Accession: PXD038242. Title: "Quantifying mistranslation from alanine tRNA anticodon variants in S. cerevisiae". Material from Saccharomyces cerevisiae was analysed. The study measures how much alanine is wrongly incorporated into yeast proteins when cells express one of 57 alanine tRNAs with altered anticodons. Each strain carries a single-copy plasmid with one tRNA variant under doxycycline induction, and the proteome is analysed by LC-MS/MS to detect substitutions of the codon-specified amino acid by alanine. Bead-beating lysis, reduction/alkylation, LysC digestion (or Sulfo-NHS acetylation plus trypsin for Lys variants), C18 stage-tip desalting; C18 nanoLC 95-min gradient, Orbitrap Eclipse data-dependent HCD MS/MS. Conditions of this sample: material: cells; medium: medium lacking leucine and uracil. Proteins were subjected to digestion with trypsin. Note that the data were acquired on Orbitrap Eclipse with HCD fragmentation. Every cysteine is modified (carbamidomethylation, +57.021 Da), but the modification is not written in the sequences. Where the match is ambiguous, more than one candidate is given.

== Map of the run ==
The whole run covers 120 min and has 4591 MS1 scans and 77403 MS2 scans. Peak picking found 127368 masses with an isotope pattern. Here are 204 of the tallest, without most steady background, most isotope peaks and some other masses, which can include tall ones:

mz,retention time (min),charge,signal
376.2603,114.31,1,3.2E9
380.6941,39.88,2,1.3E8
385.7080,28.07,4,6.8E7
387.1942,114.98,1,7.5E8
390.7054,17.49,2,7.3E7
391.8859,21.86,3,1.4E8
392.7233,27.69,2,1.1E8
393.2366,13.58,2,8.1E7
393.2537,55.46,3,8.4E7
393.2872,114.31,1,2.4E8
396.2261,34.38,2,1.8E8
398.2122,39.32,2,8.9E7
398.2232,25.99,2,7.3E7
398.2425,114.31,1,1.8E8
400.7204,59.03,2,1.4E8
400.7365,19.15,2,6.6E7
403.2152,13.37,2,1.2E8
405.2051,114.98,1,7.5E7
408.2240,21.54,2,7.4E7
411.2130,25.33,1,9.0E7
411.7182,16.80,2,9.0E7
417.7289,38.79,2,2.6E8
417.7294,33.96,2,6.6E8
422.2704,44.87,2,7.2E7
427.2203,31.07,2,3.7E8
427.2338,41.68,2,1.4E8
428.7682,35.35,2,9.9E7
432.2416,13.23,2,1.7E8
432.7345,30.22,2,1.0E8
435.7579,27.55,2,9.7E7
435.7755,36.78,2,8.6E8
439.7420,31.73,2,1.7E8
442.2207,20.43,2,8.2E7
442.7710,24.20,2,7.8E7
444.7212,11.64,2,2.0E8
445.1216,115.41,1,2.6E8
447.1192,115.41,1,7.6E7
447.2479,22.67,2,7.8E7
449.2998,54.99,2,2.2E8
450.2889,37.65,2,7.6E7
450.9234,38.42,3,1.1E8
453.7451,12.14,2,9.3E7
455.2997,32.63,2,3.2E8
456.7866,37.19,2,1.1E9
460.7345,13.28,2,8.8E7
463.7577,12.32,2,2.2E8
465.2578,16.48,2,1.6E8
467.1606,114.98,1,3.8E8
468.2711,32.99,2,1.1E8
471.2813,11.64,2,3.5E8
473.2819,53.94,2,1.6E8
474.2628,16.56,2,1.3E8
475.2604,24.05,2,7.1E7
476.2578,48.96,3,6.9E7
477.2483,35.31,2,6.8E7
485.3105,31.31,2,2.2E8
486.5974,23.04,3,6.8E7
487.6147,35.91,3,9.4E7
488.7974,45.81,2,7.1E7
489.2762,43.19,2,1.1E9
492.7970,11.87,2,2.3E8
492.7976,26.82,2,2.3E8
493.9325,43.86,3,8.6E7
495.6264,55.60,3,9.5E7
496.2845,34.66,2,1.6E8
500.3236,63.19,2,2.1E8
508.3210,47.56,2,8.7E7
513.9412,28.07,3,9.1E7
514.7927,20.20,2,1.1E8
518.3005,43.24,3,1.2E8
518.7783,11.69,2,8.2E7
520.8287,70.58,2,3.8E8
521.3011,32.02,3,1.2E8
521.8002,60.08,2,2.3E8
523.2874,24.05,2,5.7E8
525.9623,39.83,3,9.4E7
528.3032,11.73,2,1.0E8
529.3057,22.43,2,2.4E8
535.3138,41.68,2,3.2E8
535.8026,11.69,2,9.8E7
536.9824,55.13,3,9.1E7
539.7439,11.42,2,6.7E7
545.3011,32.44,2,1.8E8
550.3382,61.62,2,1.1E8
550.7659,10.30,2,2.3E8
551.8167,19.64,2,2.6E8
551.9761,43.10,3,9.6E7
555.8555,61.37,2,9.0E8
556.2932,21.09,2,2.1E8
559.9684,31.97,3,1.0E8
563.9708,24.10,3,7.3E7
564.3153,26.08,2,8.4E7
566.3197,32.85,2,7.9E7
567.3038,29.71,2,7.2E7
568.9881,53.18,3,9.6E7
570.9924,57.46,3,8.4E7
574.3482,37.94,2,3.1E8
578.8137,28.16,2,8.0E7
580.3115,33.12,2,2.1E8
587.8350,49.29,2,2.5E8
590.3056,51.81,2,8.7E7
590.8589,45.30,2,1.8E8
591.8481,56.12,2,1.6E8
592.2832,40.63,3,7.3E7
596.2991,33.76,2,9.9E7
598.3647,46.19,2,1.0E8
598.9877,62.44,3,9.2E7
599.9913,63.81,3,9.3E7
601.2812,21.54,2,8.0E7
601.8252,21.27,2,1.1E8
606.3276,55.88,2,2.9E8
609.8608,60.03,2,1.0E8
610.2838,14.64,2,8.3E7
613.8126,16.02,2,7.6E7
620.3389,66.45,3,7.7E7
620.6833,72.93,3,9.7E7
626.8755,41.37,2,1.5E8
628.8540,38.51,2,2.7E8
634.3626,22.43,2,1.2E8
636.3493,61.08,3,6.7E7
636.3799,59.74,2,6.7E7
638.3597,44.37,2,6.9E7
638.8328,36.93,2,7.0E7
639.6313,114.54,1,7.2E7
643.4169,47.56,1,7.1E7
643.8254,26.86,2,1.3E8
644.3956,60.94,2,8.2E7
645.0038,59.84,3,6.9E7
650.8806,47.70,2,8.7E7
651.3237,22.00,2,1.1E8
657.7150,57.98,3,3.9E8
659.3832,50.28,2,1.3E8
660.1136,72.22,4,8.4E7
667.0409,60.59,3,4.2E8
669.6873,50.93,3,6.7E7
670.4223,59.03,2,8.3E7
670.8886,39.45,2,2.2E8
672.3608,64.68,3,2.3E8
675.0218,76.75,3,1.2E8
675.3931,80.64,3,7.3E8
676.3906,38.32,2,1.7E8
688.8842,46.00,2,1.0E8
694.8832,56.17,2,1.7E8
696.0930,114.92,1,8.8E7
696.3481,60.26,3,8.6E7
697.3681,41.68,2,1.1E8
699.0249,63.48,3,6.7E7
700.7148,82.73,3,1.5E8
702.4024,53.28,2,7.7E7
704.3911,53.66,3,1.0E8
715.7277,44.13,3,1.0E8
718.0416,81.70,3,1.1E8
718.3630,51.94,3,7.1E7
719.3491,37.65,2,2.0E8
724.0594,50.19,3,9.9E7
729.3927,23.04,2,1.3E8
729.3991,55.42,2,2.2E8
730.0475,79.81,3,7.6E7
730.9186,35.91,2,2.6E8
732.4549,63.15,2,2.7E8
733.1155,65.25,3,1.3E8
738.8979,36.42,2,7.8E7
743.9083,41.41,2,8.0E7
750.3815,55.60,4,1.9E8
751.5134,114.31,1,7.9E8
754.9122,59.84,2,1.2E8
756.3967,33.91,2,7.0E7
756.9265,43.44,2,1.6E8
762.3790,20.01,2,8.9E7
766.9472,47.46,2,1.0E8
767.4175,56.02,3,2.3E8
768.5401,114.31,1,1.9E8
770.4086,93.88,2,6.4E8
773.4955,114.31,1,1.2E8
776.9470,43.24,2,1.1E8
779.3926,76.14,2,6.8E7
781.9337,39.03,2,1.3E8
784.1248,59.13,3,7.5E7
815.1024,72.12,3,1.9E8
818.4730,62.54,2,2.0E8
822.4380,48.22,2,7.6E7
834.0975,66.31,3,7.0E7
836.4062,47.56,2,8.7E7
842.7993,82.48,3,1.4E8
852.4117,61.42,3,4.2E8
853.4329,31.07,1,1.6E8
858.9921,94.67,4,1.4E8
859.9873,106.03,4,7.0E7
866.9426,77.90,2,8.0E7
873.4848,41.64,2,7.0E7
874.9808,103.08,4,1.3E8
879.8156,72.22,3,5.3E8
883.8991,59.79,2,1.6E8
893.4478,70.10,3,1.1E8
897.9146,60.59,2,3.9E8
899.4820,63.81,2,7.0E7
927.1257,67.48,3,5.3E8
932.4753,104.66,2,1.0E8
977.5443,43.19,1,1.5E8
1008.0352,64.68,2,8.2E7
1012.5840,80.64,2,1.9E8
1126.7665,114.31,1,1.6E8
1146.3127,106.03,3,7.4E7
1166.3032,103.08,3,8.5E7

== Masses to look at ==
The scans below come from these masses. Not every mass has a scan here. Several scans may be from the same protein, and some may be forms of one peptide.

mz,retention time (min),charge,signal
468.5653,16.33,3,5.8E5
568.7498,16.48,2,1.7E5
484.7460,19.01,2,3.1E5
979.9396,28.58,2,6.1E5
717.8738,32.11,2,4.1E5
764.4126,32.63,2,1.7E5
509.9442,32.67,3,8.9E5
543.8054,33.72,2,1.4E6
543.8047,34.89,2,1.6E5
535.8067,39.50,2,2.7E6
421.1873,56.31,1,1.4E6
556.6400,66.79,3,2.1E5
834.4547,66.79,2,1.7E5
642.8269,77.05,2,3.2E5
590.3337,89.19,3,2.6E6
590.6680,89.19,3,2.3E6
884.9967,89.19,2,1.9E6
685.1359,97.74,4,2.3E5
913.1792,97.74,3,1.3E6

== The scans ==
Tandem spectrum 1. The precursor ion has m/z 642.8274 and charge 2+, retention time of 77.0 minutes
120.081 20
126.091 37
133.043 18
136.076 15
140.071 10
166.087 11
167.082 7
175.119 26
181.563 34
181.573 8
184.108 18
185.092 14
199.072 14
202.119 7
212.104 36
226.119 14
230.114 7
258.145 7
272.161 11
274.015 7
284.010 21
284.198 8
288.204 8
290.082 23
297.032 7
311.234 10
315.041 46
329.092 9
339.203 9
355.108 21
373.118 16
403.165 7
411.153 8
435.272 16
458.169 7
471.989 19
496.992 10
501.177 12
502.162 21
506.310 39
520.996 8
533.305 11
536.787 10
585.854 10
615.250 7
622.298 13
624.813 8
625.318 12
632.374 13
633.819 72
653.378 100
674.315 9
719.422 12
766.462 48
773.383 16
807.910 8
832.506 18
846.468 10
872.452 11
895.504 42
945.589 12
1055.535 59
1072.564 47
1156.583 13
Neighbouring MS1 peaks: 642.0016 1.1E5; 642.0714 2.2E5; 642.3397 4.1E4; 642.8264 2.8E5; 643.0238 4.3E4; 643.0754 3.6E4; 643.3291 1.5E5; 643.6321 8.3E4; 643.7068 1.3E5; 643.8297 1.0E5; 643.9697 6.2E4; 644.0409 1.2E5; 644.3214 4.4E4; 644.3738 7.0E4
Annotated peaks: 175.119 [y1 +R]; 288.204 [y2 +L]; 435.272 [y3 +F]; 506.310 [y4 +A]; 653.378 [y5 +F]; 766.462 [y6 +I]; 895.504 [y7 +E]; 1055.535 [y8 +C]; 1156.583 [y9 +T]; 230.114 [b2 +QT]; 212.104 [b2-H2O]; 373.118 [b3-NH3]; 501.177 [b4-H2O]; 502.162 [b4-NH3]; 615.250 [b5-NH3]; 202.119 [a2]; 633.819 [precursor-H2O²⁺]; 290.082 [internal CE]; 403.165 [internal CEI]; 120.081 [Imm-F]; 133.043 [Imm-C(cam)]
Best candidate: QTCEIFAFLR
ID confidence: 0.99

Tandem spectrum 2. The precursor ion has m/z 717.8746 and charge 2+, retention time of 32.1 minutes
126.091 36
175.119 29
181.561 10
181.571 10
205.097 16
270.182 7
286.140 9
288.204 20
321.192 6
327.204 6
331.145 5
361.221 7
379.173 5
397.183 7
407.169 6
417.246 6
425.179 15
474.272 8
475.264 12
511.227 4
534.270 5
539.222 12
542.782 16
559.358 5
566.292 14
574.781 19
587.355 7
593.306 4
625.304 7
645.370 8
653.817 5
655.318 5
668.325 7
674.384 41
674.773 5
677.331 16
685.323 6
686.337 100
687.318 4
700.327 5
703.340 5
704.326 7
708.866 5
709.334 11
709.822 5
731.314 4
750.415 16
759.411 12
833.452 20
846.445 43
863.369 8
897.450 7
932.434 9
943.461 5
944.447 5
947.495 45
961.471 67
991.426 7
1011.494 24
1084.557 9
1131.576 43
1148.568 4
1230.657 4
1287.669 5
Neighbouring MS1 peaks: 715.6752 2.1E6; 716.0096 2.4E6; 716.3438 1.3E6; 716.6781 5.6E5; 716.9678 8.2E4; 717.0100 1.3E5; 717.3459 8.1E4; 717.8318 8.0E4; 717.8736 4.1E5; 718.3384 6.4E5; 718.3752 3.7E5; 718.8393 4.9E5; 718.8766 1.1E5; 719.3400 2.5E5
Annotated peaks: 175.119 [y1 +R]; 361.221 [y3 +SV]; 475.264 [y4 +N]; 645.370 [y5 +K(ac)]; 759.411 [y6 +N]; 846.445 [y7 +S]; 961.471 [y8 +D]; 1131.576 [y9 +K(ac)]; 566.292 [y9²⁺]; 1230.657 [y10 +V]; 1287.669 [y11 +G]; 205.097 [b2 +FG]; 474.272 [b4 +VK(ac)]; 944.447 [y8-NH3]; 943.461 [b8-NH3]; 708.866 [precursor-H2O²⁺]; 327.204 [internal GVK(ac)]; 126.091 [Imm-K(ac)-NH3]
Best candidate: FGVK(ac)DSNK(ac)NSVR
ID confidence: 0.90

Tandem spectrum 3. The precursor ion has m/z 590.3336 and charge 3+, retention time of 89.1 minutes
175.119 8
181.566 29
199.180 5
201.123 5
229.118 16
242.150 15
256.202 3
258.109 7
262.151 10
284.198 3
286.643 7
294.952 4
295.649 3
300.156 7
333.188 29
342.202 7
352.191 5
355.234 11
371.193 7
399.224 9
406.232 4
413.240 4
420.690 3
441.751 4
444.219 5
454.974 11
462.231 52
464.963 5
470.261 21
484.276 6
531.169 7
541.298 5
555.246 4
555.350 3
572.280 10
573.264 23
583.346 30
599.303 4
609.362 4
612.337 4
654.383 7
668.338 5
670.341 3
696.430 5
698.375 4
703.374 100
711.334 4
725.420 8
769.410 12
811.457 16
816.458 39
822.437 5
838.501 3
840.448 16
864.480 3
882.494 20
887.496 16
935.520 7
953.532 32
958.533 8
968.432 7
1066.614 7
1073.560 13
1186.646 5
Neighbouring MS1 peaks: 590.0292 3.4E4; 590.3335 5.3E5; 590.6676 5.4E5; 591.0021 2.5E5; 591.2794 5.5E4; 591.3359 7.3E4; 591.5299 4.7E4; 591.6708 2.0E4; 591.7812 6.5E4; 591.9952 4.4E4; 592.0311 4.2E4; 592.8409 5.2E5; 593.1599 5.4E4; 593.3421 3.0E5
Annotated peaks: 175.119 [y1 +R]; 262.151 [y2 +S]; 333.188 [y3 +A]; 462.231 [y4 +E]; 295.649 [y5²⁺ +Q]; 703.374 [y6 +L]; 352.191 [y6²⁺]; 816.458 [y7 +L]; 887.496 [y8 +A]; 958.533 [y9 +A]; 1073.560 [y10 +D]; 1186.646 [y11 +L]; 229.118 [b2 +ID]; 342.202 [b3 +L]; 413.240 [b4 +A]; 583.346 [b5 +K(ac)]; 696.430 [b6 +L]; 811.457 [b7 +D]; 406.232 [b7²⁺]; 882.494 [b8 +A]; 441.751 [b8²⁺]; 953.532 [b9 +A]; 1066.614 [b10 +L]; 654.383 [b12²⁺ +LQ]; 444.219 [y4-H2O]; 572.280 [y5-H2O]; 573.264 [y5-NH3]; 286.643 [y5-H2O²⁺]; 864.480 [b8-H2O]; 935.520 [b9-H2O]; 201.123 [a2]; 555.350 [a5]; 242.150 [internal AK(ac)]; 256.202 [internal K(ac)L-CO]; 258.109 [internal QE]; 284.198 [internal K(ac)L]; 300.156 [internal DLA]; 355.234 [internal LAK(ac)]; 371.193 [internal LQE]; 399.224 [internal K(ac)LD]; 470.261 [internal DLAK(ac)]; 484.276 [internal LLQE]
Best candidate: IDLAK(ac)LDAALLQEASR
ID confidence: 0.99

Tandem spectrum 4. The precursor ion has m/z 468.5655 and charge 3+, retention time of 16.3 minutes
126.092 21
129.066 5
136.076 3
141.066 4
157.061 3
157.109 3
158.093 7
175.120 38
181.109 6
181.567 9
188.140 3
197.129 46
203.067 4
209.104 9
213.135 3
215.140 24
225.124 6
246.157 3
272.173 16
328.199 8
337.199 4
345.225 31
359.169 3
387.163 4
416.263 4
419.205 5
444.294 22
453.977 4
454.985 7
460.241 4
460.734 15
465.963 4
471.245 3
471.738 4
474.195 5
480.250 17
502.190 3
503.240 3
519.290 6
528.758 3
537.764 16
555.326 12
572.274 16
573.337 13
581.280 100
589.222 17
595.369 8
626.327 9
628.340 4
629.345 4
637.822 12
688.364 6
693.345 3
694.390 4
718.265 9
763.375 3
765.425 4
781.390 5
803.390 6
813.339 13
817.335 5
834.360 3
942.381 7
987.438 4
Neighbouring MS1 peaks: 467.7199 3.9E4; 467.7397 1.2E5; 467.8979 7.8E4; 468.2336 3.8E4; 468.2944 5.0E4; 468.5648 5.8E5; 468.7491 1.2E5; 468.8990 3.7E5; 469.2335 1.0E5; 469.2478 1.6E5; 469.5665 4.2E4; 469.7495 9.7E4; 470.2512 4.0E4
Annotated peaks: 175.120 [y1 +R]; 345.225 [y2 +K(ac)]; 444.294 [y3 +V]; 573.337 [y4 +E]; 688.364 [y5 +D]; 803.390 [y6 +D]; 480.250 [y7²⁺ +R]; 537.764 [y8²⁺ +D]; 581.280 [y9²⁺ +S]; 637.822 [y10²⁺ +L]; 157.109 [y1-H2O]; 158.093 [y1-NH3]; 328.199 [y2-NH3]; 555.326 [y4-H2O]; 471.245 [y7-H2O²⁺]; 471.738 [y7-NH3²⁺]; 528.758 [y8-H2O²⁺]; 572.274 [y9-H2O²⁺]; 225.124 [b2-H2O]; 813.339 [b7-H2O]; 942.381 [b8-H2O]; 215.140 [a2]; 203.067 [internal SD]; 359.169 [internal SDR]; 387.163 [internal DRD]; 474.195 [internal SDRD]; 502.190 [internal DRDD]; 126.092 [Imm-K(ac)-NH3]
Best candidate: ELSDRDDEVK(ac)R
ID confidence: 0.99

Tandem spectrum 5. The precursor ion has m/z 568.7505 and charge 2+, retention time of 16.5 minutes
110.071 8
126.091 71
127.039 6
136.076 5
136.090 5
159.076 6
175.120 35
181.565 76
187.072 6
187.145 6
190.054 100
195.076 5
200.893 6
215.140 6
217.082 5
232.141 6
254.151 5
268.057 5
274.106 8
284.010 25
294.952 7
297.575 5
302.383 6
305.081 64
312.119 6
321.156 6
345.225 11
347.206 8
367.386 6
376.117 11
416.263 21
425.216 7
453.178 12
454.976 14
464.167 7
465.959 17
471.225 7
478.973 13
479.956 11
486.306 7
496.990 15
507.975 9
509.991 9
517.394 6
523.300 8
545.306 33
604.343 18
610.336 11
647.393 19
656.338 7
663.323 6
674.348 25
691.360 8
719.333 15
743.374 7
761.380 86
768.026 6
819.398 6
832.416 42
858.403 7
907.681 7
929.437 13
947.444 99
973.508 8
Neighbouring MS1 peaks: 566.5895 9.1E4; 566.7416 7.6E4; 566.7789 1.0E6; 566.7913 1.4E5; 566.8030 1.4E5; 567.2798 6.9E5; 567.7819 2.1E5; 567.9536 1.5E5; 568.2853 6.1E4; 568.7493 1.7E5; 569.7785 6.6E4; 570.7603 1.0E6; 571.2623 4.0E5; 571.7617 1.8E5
Annotated peaks: 175.120 [y1 +R]; 345.225 [y2 +K(ac)]; 416.263 [y3 +A]; 545.306 [y4 +E]; 674.348 [y5 +E]; 761.380 [y6 +S]; 832.416 [y7 +A]; 947.444 [y8 +D]; 190.054 [b1 +(ac)-M(ox)]; 305.081 [b2 +D]; 376.117 [b3 +A]; 656.338 [y5-H2O]; 743.374 [y6-H2O]; 929.437 [y8-H2O]; 312.119 [b3-CH4SO]; 159.076 [internal AS]; 187.072 [internal DA]; 217.082 [internal SE]; 274.106 [internal DAS]; 126.091 [Imm-K(ac)-NH3]
Best candidate: (ac)-M(ox)DASEEAK(ac)R
ID confidence: 0.99

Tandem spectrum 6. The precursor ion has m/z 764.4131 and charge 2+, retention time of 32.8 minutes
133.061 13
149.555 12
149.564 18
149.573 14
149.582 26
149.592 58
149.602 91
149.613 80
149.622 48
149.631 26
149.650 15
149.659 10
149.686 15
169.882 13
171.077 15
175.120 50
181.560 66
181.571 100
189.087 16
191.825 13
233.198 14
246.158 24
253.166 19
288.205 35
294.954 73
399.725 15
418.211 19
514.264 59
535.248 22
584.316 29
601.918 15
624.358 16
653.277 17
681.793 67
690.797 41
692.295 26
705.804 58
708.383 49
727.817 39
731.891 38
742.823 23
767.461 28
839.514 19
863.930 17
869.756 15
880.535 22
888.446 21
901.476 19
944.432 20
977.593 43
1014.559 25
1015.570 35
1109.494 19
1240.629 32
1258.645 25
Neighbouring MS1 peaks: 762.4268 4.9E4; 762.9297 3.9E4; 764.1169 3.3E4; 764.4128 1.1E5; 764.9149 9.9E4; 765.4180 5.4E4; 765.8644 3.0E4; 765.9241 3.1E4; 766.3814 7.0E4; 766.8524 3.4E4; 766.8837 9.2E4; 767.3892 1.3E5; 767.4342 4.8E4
Annotated peaks: 175.120 [y1 +R]; 288.205 [y2 +L]; 901.476 [y7]; 1014.559 [y8 +I]; 1258.645 [y10 +ED]; 514.264 [b4]; 1240.629 [b10]; 253.166 [b2-NH3]
Best candidate: LREDIAK(ac)ENELR
ID confidence: 0.90

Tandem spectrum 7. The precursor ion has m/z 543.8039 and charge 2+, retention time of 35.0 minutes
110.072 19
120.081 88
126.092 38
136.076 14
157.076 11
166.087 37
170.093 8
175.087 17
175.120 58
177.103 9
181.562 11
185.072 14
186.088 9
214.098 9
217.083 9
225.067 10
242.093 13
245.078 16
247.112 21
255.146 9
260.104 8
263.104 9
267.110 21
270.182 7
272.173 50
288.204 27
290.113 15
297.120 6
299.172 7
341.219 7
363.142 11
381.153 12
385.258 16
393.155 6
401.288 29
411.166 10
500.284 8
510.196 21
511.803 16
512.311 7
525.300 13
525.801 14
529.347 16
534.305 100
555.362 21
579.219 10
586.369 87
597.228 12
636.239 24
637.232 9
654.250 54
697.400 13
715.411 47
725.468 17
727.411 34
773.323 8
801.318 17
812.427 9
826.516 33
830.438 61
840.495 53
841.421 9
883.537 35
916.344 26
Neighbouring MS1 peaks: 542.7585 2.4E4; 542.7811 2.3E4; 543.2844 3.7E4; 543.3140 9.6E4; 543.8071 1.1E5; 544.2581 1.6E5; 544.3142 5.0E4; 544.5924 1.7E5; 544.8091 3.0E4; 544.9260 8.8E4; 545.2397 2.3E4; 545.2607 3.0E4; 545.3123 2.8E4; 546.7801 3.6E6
Annotated peaks: 175.120 [y1 +R]; 272.173 [y2 +P]; 500.284 [y4 +VE]; 727.411 [y6 +GK(ac)]; 840.495 [y7 +I]; 247.112 [b2 +VM(ox)]; 255.146 [y2-NH3]; 511.803 [precursor-CH4SO²⁺]; 126.092 [Imm-K(ac)-NH3]
Best candidate: VM(ox)IGK(ac)VEPR
ID confidence: 0.99
Probably co-isolated: HENESGFDEGQIIR [z=3] - 267.110 [b2]; 288.204 [y2]; 381.153 [b3]; 401.288 [y3]; 510.196 [b4]; 529.347 [y4]; 586.369 [y5]; 597.228 [b5]; 654.250 [b6]; 715.411 [y6]; 801.318 [b7]; 830.438 [y7]; 916.344 [b8]

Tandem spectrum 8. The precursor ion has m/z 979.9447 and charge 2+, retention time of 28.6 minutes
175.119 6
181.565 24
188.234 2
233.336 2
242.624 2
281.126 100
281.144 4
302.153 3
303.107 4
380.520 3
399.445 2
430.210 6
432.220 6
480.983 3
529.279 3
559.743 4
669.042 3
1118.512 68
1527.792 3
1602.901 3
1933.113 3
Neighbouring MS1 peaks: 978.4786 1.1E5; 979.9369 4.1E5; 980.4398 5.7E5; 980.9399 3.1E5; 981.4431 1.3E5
Annotated peaks: nothing assigned
Best candidate: no reliable match

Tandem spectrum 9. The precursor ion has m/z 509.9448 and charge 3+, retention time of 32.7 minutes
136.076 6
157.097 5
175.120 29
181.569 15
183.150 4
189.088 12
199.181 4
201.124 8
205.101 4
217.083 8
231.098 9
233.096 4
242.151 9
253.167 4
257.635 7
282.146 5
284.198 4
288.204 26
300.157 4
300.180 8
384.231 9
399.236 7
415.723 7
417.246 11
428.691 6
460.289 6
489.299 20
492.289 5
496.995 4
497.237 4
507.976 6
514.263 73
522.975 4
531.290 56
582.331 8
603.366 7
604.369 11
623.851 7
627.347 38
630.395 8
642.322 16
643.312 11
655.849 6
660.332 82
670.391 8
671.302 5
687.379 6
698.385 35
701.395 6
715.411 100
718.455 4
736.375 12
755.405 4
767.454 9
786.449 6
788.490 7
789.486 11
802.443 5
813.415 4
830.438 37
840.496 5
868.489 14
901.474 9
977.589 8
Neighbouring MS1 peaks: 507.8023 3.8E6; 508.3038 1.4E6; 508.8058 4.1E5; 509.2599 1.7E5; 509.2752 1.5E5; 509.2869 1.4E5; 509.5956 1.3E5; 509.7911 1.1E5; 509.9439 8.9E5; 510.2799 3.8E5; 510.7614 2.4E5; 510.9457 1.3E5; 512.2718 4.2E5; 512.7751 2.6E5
The same neutral mass as scan 6, in a different charge state and at about the same time. The peaks in common include that scan's b4, y1, y2 and y7.
Annotated peaks: 175.120 [y1 +R]; 288.204 [y2 +L]; 417.246 [y3 +E]; 531.290 [y4 +N]; 660.332 [y5 +E]; 830.438 [y6 +K(ac)]; 415.723 [y6²⁺]; 901.474 [y7 +A]; 399.236 [b3 +LRE]; 514.263 [b4 +D]; 257.635 [b4²⁺]; 627.347 [b5 +I]; 698.385 [b6 +A]; 868.489 [b7 +K(ac)]; 642.322 [y5-H2O]; 643.312 [y5-NH3]; 813.415 [y6-NH3]; 253.167 [b2-NH3]; 497.237 [b4-NH3]; 670.391 [a6]; 840.496 [a7]; 242.151 [internal AK(ac)]; 282.146 [internal K(ac)E-H2O]; 300.157 [internal K(ac)E]
Best candidate: LREDIAK(ac)ENELR
ID confidence: 0.99

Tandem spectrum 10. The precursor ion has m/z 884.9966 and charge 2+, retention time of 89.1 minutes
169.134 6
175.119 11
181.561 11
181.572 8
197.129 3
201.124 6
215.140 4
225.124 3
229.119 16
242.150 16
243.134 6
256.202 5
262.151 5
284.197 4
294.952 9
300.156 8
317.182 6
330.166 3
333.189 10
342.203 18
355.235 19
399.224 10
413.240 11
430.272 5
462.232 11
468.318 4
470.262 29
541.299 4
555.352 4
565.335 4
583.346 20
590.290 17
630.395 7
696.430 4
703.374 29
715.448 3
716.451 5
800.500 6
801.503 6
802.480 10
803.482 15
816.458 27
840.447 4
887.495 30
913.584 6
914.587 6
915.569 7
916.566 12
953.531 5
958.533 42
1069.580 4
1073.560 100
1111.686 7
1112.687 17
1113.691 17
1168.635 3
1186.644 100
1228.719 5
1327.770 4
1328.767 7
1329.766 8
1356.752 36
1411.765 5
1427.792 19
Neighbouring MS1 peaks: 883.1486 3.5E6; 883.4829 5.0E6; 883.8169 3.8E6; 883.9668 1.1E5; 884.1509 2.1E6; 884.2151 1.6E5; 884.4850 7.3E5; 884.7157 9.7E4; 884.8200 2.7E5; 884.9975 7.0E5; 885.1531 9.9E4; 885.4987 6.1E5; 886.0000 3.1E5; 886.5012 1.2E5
The same neutral mass as scan 3, at another charge and at about the same time. The peaks in common include that scan's y3, y4, y6, y7, y8, y9, y10 and y11.
Annotated peaks: 175.119 [y1 +R]; 262.151 [y2 +S]; 333.189 [y3 +A]; 462.232 [y4 +E]; 590.290 [y5 +Q]; 703.374 [y6 +L]; 816.458 [y7 +L]; 887.495 [y8 +A]; 958.533 [y9 +A]; 1073.560 [y10 +D]; 1186.644 [y11 +L]; 1356.752 [y12 +K(ac)]; 1427.792 [y13 +A]; 229.119 [b2 +ID]; 342.203 [b3 +L]; 413.240 [b4 +A]; 583.346 [b5 +K(ac)]; 696.430 [b6 +L]; 953.531 [b9 +DAA]; 1168.635 [y11-H2O]; 565.335 [b5-H2O]; 201.124 [a2]; 555.352 [a5]; 242.150 [internal AK(ac)]; 256.202 [internal K(ac)L-CO]; 284.197 [internal K(ac)L]; 300.156 [internal DLA]; 355.235 [internal LAK(ac)]; 399.224 [internal K(ac)LD]; 468.318 [internal LAK(ac)L]; 470.262 [internal DLAK(ac)]
Best candidate: IDLAK(ac)LDAALLQEASR
ID confidence: 0.99

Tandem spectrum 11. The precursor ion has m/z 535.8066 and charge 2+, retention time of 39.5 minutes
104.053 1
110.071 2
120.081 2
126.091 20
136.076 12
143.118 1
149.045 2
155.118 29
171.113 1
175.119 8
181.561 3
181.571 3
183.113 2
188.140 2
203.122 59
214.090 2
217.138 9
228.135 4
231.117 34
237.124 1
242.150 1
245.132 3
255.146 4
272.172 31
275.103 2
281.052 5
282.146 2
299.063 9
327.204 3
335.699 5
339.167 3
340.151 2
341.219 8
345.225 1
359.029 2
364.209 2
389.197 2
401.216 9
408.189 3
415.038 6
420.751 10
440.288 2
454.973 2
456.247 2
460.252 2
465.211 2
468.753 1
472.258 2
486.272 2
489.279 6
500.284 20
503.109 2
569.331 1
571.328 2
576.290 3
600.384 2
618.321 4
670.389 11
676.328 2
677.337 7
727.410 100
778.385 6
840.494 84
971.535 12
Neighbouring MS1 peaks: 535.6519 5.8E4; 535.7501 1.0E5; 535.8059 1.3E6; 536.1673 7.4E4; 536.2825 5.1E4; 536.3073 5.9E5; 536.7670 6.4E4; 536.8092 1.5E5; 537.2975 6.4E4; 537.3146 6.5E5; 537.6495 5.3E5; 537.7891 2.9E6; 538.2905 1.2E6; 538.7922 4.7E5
Against scan 7, the neutral mass is about 15.99 Da lighter. The peaks in common include scan 7's y1, y2, y4, y6 and y7. Shifted by that mass: scan 7's b2 to 231.117.
Annotated peaks: 175.119 [y1 +R]; 272.172 [y2 +P]; 500.284 [y4 +VE]; 727.410 [y6 +GK(ac)]; 364.209 [y6²⁺]; 840.494 [y7 +I]; 420.751 [y7²⁺]; 971.535 [y8 +M]; 486.272 [y8²⁺]; 231.117 [b2 +VM]; 571.328 [b5 +IGK(ac)]; 335.699 [b6²⁺ +V]; 255.146 [y2-NH3]; 203.122 [a2]; 171.113 [internal IG]; 217.138 [internal MI-CO]; 228.135 [internal GK(ac)]; 245.132 [internal MI]; 327.204 [internal GK(ac)V]; 341.219 [internal IGK(ac)]; 440.288 [internal IGK(ac)V]; 456.247 [internal GK(ac)VE]; 472.258 [internal MIGK(ac)]; 104.053 [Imm-M]; 126.091 [Imm-K(ac)-NH3]; 143.118 [Imm-K(ac)]
Best candidate: VMIGK(ac)VEPR
ID confidence: 0.99

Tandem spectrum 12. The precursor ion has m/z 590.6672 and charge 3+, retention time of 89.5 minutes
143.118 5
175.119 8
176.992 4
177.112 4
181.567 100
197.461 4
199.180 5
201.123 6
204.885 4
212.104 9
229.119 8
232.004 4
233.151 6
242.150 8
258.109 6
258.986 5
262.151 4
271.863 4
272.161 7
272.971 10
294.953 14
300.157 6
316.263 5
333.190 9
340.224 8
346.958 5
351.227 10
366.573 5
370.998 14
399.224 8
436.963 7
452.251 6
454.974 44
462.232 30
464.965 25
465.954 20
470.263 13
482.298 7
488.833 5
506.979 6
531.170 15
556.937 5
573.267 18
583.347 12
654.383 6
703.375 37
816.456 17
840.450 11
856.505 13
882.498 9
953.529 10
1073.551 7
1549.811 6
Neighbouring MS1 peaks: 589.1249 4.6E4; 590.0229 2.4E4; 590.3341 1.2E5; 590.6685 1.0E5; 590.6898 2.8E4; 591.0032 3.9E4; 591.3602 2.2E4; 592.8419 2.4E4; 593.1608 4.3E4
Annotated peaks: 175.119 [y1 +R]; 262.151 [y2 +S]; 333.190 [y3 +A]; 462.232 [y4 +E]; 703.375 [y6 +LQ]; 816.456 [y7 +L]; 1073.551 [y10 +DAA]; 229.119 [b2 +ID]; 583.347 [b5 +LAK(ac)]; 882.498 [b8 +LDA]; 953.529 [b9 +A]; 654.383 [b12²⁺ +LLQ]; 573.267 [y5-NH3]; 201.123 [a2]; 258.109 [internal DAA]; 300.157 [internal DLA]; 399.224 [internal K(ac)LD]; 470.263 [internal DLAK(ac)]; 143.118 [Imm-K(ac)]
Best candidate: IDLAK(ac)LDAALLQEASR isolated at M+1
ID confidence: 0.99

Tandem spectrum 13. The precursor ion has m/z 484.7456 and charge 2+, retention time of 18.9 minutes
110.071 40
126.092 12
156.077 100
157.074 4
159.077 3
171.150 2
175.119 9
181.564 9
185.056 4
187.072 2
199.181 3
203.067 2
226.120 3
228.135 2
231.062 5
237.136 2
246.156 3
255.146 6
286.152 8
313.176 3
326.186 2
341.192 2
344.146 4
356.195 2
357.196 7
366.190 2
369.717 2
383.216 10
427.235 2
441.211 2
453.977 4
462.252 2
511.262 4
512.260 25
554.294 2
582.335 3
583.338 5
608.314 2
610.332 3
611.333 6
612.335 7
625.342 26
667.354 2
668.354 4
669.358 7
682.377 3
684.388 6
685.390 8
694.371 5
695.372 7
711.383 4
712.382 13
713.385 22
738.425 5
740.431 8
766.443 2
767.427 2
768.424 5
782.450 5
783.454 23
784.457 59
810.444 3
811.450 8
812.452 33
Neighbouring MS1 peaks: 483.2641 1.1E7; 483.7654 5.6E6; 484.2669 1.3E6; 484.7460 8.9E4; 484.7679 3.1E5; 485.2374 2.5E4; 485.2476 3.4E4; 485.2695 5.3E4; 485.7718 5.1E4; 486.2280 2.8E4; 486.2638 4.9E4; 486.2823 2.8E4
Annotated peaks: 175.119 [y1 +R]; 246.156 [y2 +A]; 383.216 [y3 +H]; 512.260 [y4 +E]; 625.342 [y5 +I]; 313.176 [y5²⁺]; 738.425 [y6 +I]; 369.717 [y6²⁺]; 427.235 [y7²⁺ +D]; 231.062 [b2 +DD]; 344.146 [b3 +I]; 366.190 [y3-NH3]; 608.314 [y5-NH3]; 203.067 [a2]; 110.071 [Imm-H]
Best candidate: DDIIEHAR
ID confidence: 0.99

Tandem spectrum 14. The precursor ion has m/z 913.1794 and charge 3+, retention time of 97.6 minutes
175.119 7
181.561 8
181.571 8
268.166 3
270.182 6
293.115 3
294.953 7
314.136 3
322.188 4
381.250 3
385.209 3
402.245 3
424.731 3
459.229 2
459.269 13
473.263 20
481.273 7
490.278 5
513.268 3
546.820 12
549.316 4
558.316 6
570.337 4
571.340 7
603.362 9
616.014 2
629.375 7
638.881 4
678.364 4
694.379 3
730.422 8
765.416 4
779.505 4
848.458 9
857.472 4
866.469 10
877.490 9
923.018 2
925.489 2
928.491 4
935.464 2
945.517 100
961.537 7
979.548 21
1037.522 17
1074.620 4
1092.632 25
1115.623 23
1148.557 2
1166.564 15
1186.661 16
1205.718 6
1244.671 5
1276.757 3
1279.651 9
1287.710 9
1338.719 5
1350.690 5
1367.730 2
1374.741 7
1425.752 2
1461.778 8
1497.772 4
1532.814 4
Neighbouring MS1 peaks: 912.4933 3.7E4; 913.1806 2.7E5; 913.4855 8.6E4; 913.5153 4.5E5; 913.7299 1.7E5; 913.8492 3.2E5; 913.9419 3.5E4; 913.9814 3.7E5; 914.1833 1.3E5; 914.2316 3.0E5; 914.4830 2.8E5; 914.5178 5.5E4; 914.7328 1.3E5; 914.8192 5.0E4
Annotated peaks: 175.119 [y1 +R]; 322.188 [y2 +F]; 549.316 [y4 +NL]; 678.364 [y5 +E]; 848.458 [y6 +K(ac)]; 945.517 [y7 +P]; 473.263 [y7²⁺]; 1115.623 [y8 +K(ac)]; 558.316 [y8²⁺]; 1186.661 [y9 +A]; 1287.710 [y10 +T]; 1374.741 [y11 +S]; 1461.778 [y12 +S]; 1532.814 [y13 +A]; 314.136 [b3 +SPE]; 694.379 [b6 +PIK(ac)]; 765.416 [b7 +A]; 866.469 [b8 +T]; 979.548 [b9 +L]; 490.278 [b9²⁺]; 1092.632 [b10 +I]; 546.820 [b10²⁺]; 1205.718 [b11 +L]; 603.362 [b11²⁺]; 1276.757 [b12 +A]; 638.881 [b12²⁺]; 928.491 [y7-NH3]; 961.537 [b9-H2O]; 481.273 [b9-H2O²⁺]; 1074.620 [b10-H2O]; 268.166 [internal K(ac)P]; 381.250 [internal PIK(ac)]
Best candidate: SPEPIK(ac)ATLILASSTAK(ac)PK(ac)ENLFR
ID confidence: 0.80

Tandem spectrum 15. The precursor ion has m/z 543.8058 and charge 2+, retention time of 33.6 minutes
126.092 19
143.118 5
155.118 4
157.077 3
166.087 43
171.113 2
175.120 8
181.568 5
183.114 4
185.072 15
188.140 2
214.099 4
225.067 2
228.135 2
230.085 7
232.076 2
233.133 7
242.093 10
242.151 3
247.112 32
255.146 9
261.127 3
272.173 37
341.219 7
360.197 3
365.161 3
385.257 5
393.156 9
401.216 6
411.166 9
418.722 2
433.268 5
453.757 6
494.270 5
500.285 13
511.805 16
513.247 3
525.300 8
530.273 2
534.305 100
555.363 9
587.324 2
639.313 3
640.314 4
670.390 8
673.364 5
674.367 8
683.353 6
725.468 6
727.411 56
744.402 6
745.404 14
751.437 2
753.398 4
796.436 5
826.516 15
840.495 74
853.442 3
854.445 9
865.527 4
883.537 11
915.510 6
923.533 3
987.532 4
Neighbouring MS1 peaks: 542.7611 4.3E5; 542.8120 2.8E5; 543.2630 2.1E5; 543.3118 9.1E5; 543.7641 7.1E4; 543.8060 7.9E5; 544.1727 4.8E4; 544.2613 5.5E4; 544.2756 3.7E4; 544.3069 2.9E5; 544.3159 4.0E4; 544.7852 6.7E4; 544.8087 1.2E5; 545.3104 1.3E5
The same precursor as scan 7. Recurring here: that scan's b2, y1, y2, y4, y6 and y7.
Annotated peaks: 175.120 [y1 +R]; 272.173 [y2 +P]; 401.216 [y3 +E]; 500.285 [y4 +V]; 670.390 [y5 +K(ac)]; 727.411 [y6 +G]; 840.495 [y7 +I]; 987.532 [y8 +M(ox)]; 494.270 [y8²⁺]; 247.112 [b2 +VM(ox)]; 360.197 [b3 +I]; 587.324 [b5 +GK(ac)]; 255.146 [y2-NH3]; 923.533 [y8-CH4SO]; 183.114 [b2-CH4SO]; 751.437 [b7-CH4SO]; 511.805 [precursor-CH4SO²⁺]; 341.219 [internal IGK(ac)]; 126.092 [Imm-K(ac)-NH3]; 143.118 [Imm-K(ac)]
Best candidate: VM(ox)IGK(ac)VEPR
ID confidence: 0.99

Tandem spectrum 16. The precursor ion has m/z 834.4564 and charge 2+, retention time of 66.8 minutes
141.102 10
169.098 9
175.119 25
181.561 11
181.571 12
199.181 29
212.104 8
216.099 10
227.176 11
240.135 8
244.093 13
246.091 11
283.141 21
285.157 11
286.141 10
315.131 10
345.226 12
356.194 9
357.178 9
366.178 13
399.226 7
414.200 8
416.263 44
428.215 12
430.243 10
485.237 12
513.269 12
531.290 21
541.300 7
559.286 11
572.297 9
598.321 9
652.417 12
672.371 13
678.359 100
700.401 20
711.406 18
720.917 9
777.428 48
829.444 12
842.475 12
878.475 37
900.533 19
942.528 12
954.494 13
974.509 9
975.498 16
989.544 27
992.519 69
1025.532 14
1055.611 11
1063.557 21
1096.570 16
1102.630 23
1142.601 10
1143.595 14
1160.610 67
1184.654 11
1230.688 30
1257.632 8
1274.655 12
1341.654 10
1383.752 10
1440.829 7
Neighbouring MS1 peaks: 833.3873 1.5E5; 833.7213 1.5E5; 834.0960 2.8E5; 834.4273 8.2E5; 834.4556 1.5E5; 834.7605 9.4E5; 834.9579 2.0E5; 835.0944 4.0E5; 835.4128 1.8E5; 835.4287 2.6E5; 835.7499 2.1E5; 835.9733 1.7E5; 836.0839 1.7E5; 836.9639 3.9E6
Annotated peaks: 175.119 [y1 +R]; 700.401 [y6]; 829.444 [y7 +E]; 942.528 [y8 +L]; 1055.611 [y9 +L]; 1184.654 [y10 +E]; 1383.752 [y12 +AQ]; 285.157 [b2 +K(ac)N]; 356.194 [b3 +A]
Best candidate: K(ac)NAQELLEPVLSER
ID confidence: 0.90

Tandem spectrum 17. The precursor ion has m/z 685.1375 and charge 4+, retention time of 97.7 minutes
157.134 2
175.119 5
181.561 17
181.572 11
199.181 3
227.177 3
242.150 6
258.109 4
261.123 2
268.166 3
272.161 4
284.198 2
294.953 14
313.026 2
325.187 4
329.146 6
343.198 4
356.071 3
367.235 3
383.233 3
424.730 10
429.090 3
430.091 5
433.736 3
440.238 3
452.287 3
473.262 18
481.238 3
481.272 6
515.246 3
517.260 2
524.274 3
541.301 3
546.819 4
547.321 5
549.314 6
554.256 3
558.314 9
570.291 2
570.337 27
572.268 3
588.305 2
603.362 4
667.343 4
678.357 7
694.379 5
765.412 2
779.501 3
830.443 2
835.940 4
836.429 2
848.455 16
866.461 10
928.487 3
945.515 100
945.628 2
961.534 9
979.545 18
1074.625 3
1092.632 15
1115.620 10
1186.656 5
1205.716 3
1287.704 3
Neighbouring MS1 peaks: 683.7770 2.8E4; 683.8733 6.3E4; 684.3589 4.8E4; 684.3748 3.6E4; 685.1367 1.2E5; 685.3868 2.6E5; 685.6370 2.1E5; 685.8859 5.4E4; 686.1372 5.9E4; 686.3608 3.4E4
Annotated peaks: 175.119 [y1 +R]; 549.314 [y4 +NLF]; 678.357 [y5 +E]; 848.455 [y6 +K(ac)]; 424.730 [y6²⁺]; 945.515 [y7 +P]; 473.262 [y7²⁺]; 1115.620 [y8 +K(ac)]; 558.314 [y8²⁺]; 1186.656 [y9 +A]; 1287.704 [y10 +T]; 524.274 [b5]; 694.379 [b6 +K(ac)]; 765.412 [b7 +A]; 866.461 [b8 +T]; 433.736 [b8²⁺]; 979.545 [b9 +L]; 1092.632 [b10 +I]; 546.819 [b10²⁺]; 1205.716 [b11 +L]; 603.362 [b11²⁺]; 830.443 [y6-H2O]; 928.487 [y7-NH3]; 961.534 [b9-H2O]; 481.272 [b9-H2O²⁺]; 1074.625 [b10-H2O]; 199.181 [internal LI-CO]; 227.177 [internal LI]; 242.150 [internal K(ac)A]; 268.166 [internal K(ac)P]; 272.161 [internal LAS]; 284.198 [internal IK(ac)]; 325.187 [internal K(ac)AT-H2O]; 343.198 [internal K(ac)AT]; 452.287 [internal PIK(ac)A]; 547.321 [b10²⁺ 13C]
Best candidate: SPEPIK(ac)ATLILASSTAK(ac)PK(ac)ENLFR
ID confidence: 0.85

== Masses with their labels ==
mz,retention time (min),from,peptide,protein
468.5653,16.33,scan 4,ELSDRDDEVK(ac)R,SEC2
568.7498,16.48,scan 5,(ac)-M(ox)DASEEAK(ac)R,SEC2
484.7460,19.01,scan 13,DDIIEHAR,SEC2
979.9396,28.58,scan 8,unassigned,-
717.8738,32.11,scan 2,FGVK(ac)DSNK(ac)NSVR,VID30
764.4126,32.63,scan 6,LREDIAK(ac)ENELR,SEC2
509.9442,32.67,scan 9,LREDIAK(ac)ENELR,SEC2
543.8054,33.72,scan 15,VM(ox)IGK(ac)VEPR,SWP1
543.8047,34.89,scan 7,VM(ox)IGK(ac)VEPR,SWP1
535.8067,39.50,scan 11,VMIGK(ac)VEPR,SWP1
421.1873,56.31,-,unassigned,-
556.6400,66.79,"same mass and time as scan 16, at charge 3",K(ac)NAQELLEPVLSER,VID30
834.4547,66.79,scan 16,K(ac)NAQELLEPVLSER,VID30
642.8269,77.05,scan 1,QTCEIFAFLR,SEC2
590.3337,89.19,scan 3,IDLAK(ac)LDAALLQEASR,SWP1
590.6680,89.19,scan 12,IDLAK(ac)LDAALLQEASR isolated at M+1,SWP1
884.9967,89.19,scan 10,IDLAK(ac)LDAALLQEASR,SWP1
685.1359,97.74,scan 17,SPEPIK(ac)ATLILASSTAK(ac)PK(ac)ENLFR,SWP1
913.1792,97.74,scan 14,SPEPIK(ac)ATLILASSTAK(ac)PK(ac)ENLFR (uncertain),"SWP1, if the peptide is right"

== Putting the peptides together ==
- Scans 1, 4, 5, 6, 9 and 13: 5 peptides of Rab guanine nucleotide exchange factor SEC2 (SEC2, P17065). These scans cover residues 1-9, 65-87, 342-349 and 382-391 of its 759 residues.
- Scans 2 and 16: 2 peptides of GID complex subunit 1 (VID30, P53076). These scans cover residues 115-126 and 136-149 of its 958 residues.
- Scans 3, 7, 10, 11, 12, 15 and 17: 3 peptides of Dolichyl-diphosphooligosaccharide--protein glycosyltransferase subunit SWP1 (SWP1, Q02795). These scans cover residues 38-46 and 113-152 of its 286 residues. Scan 14 may belong here too.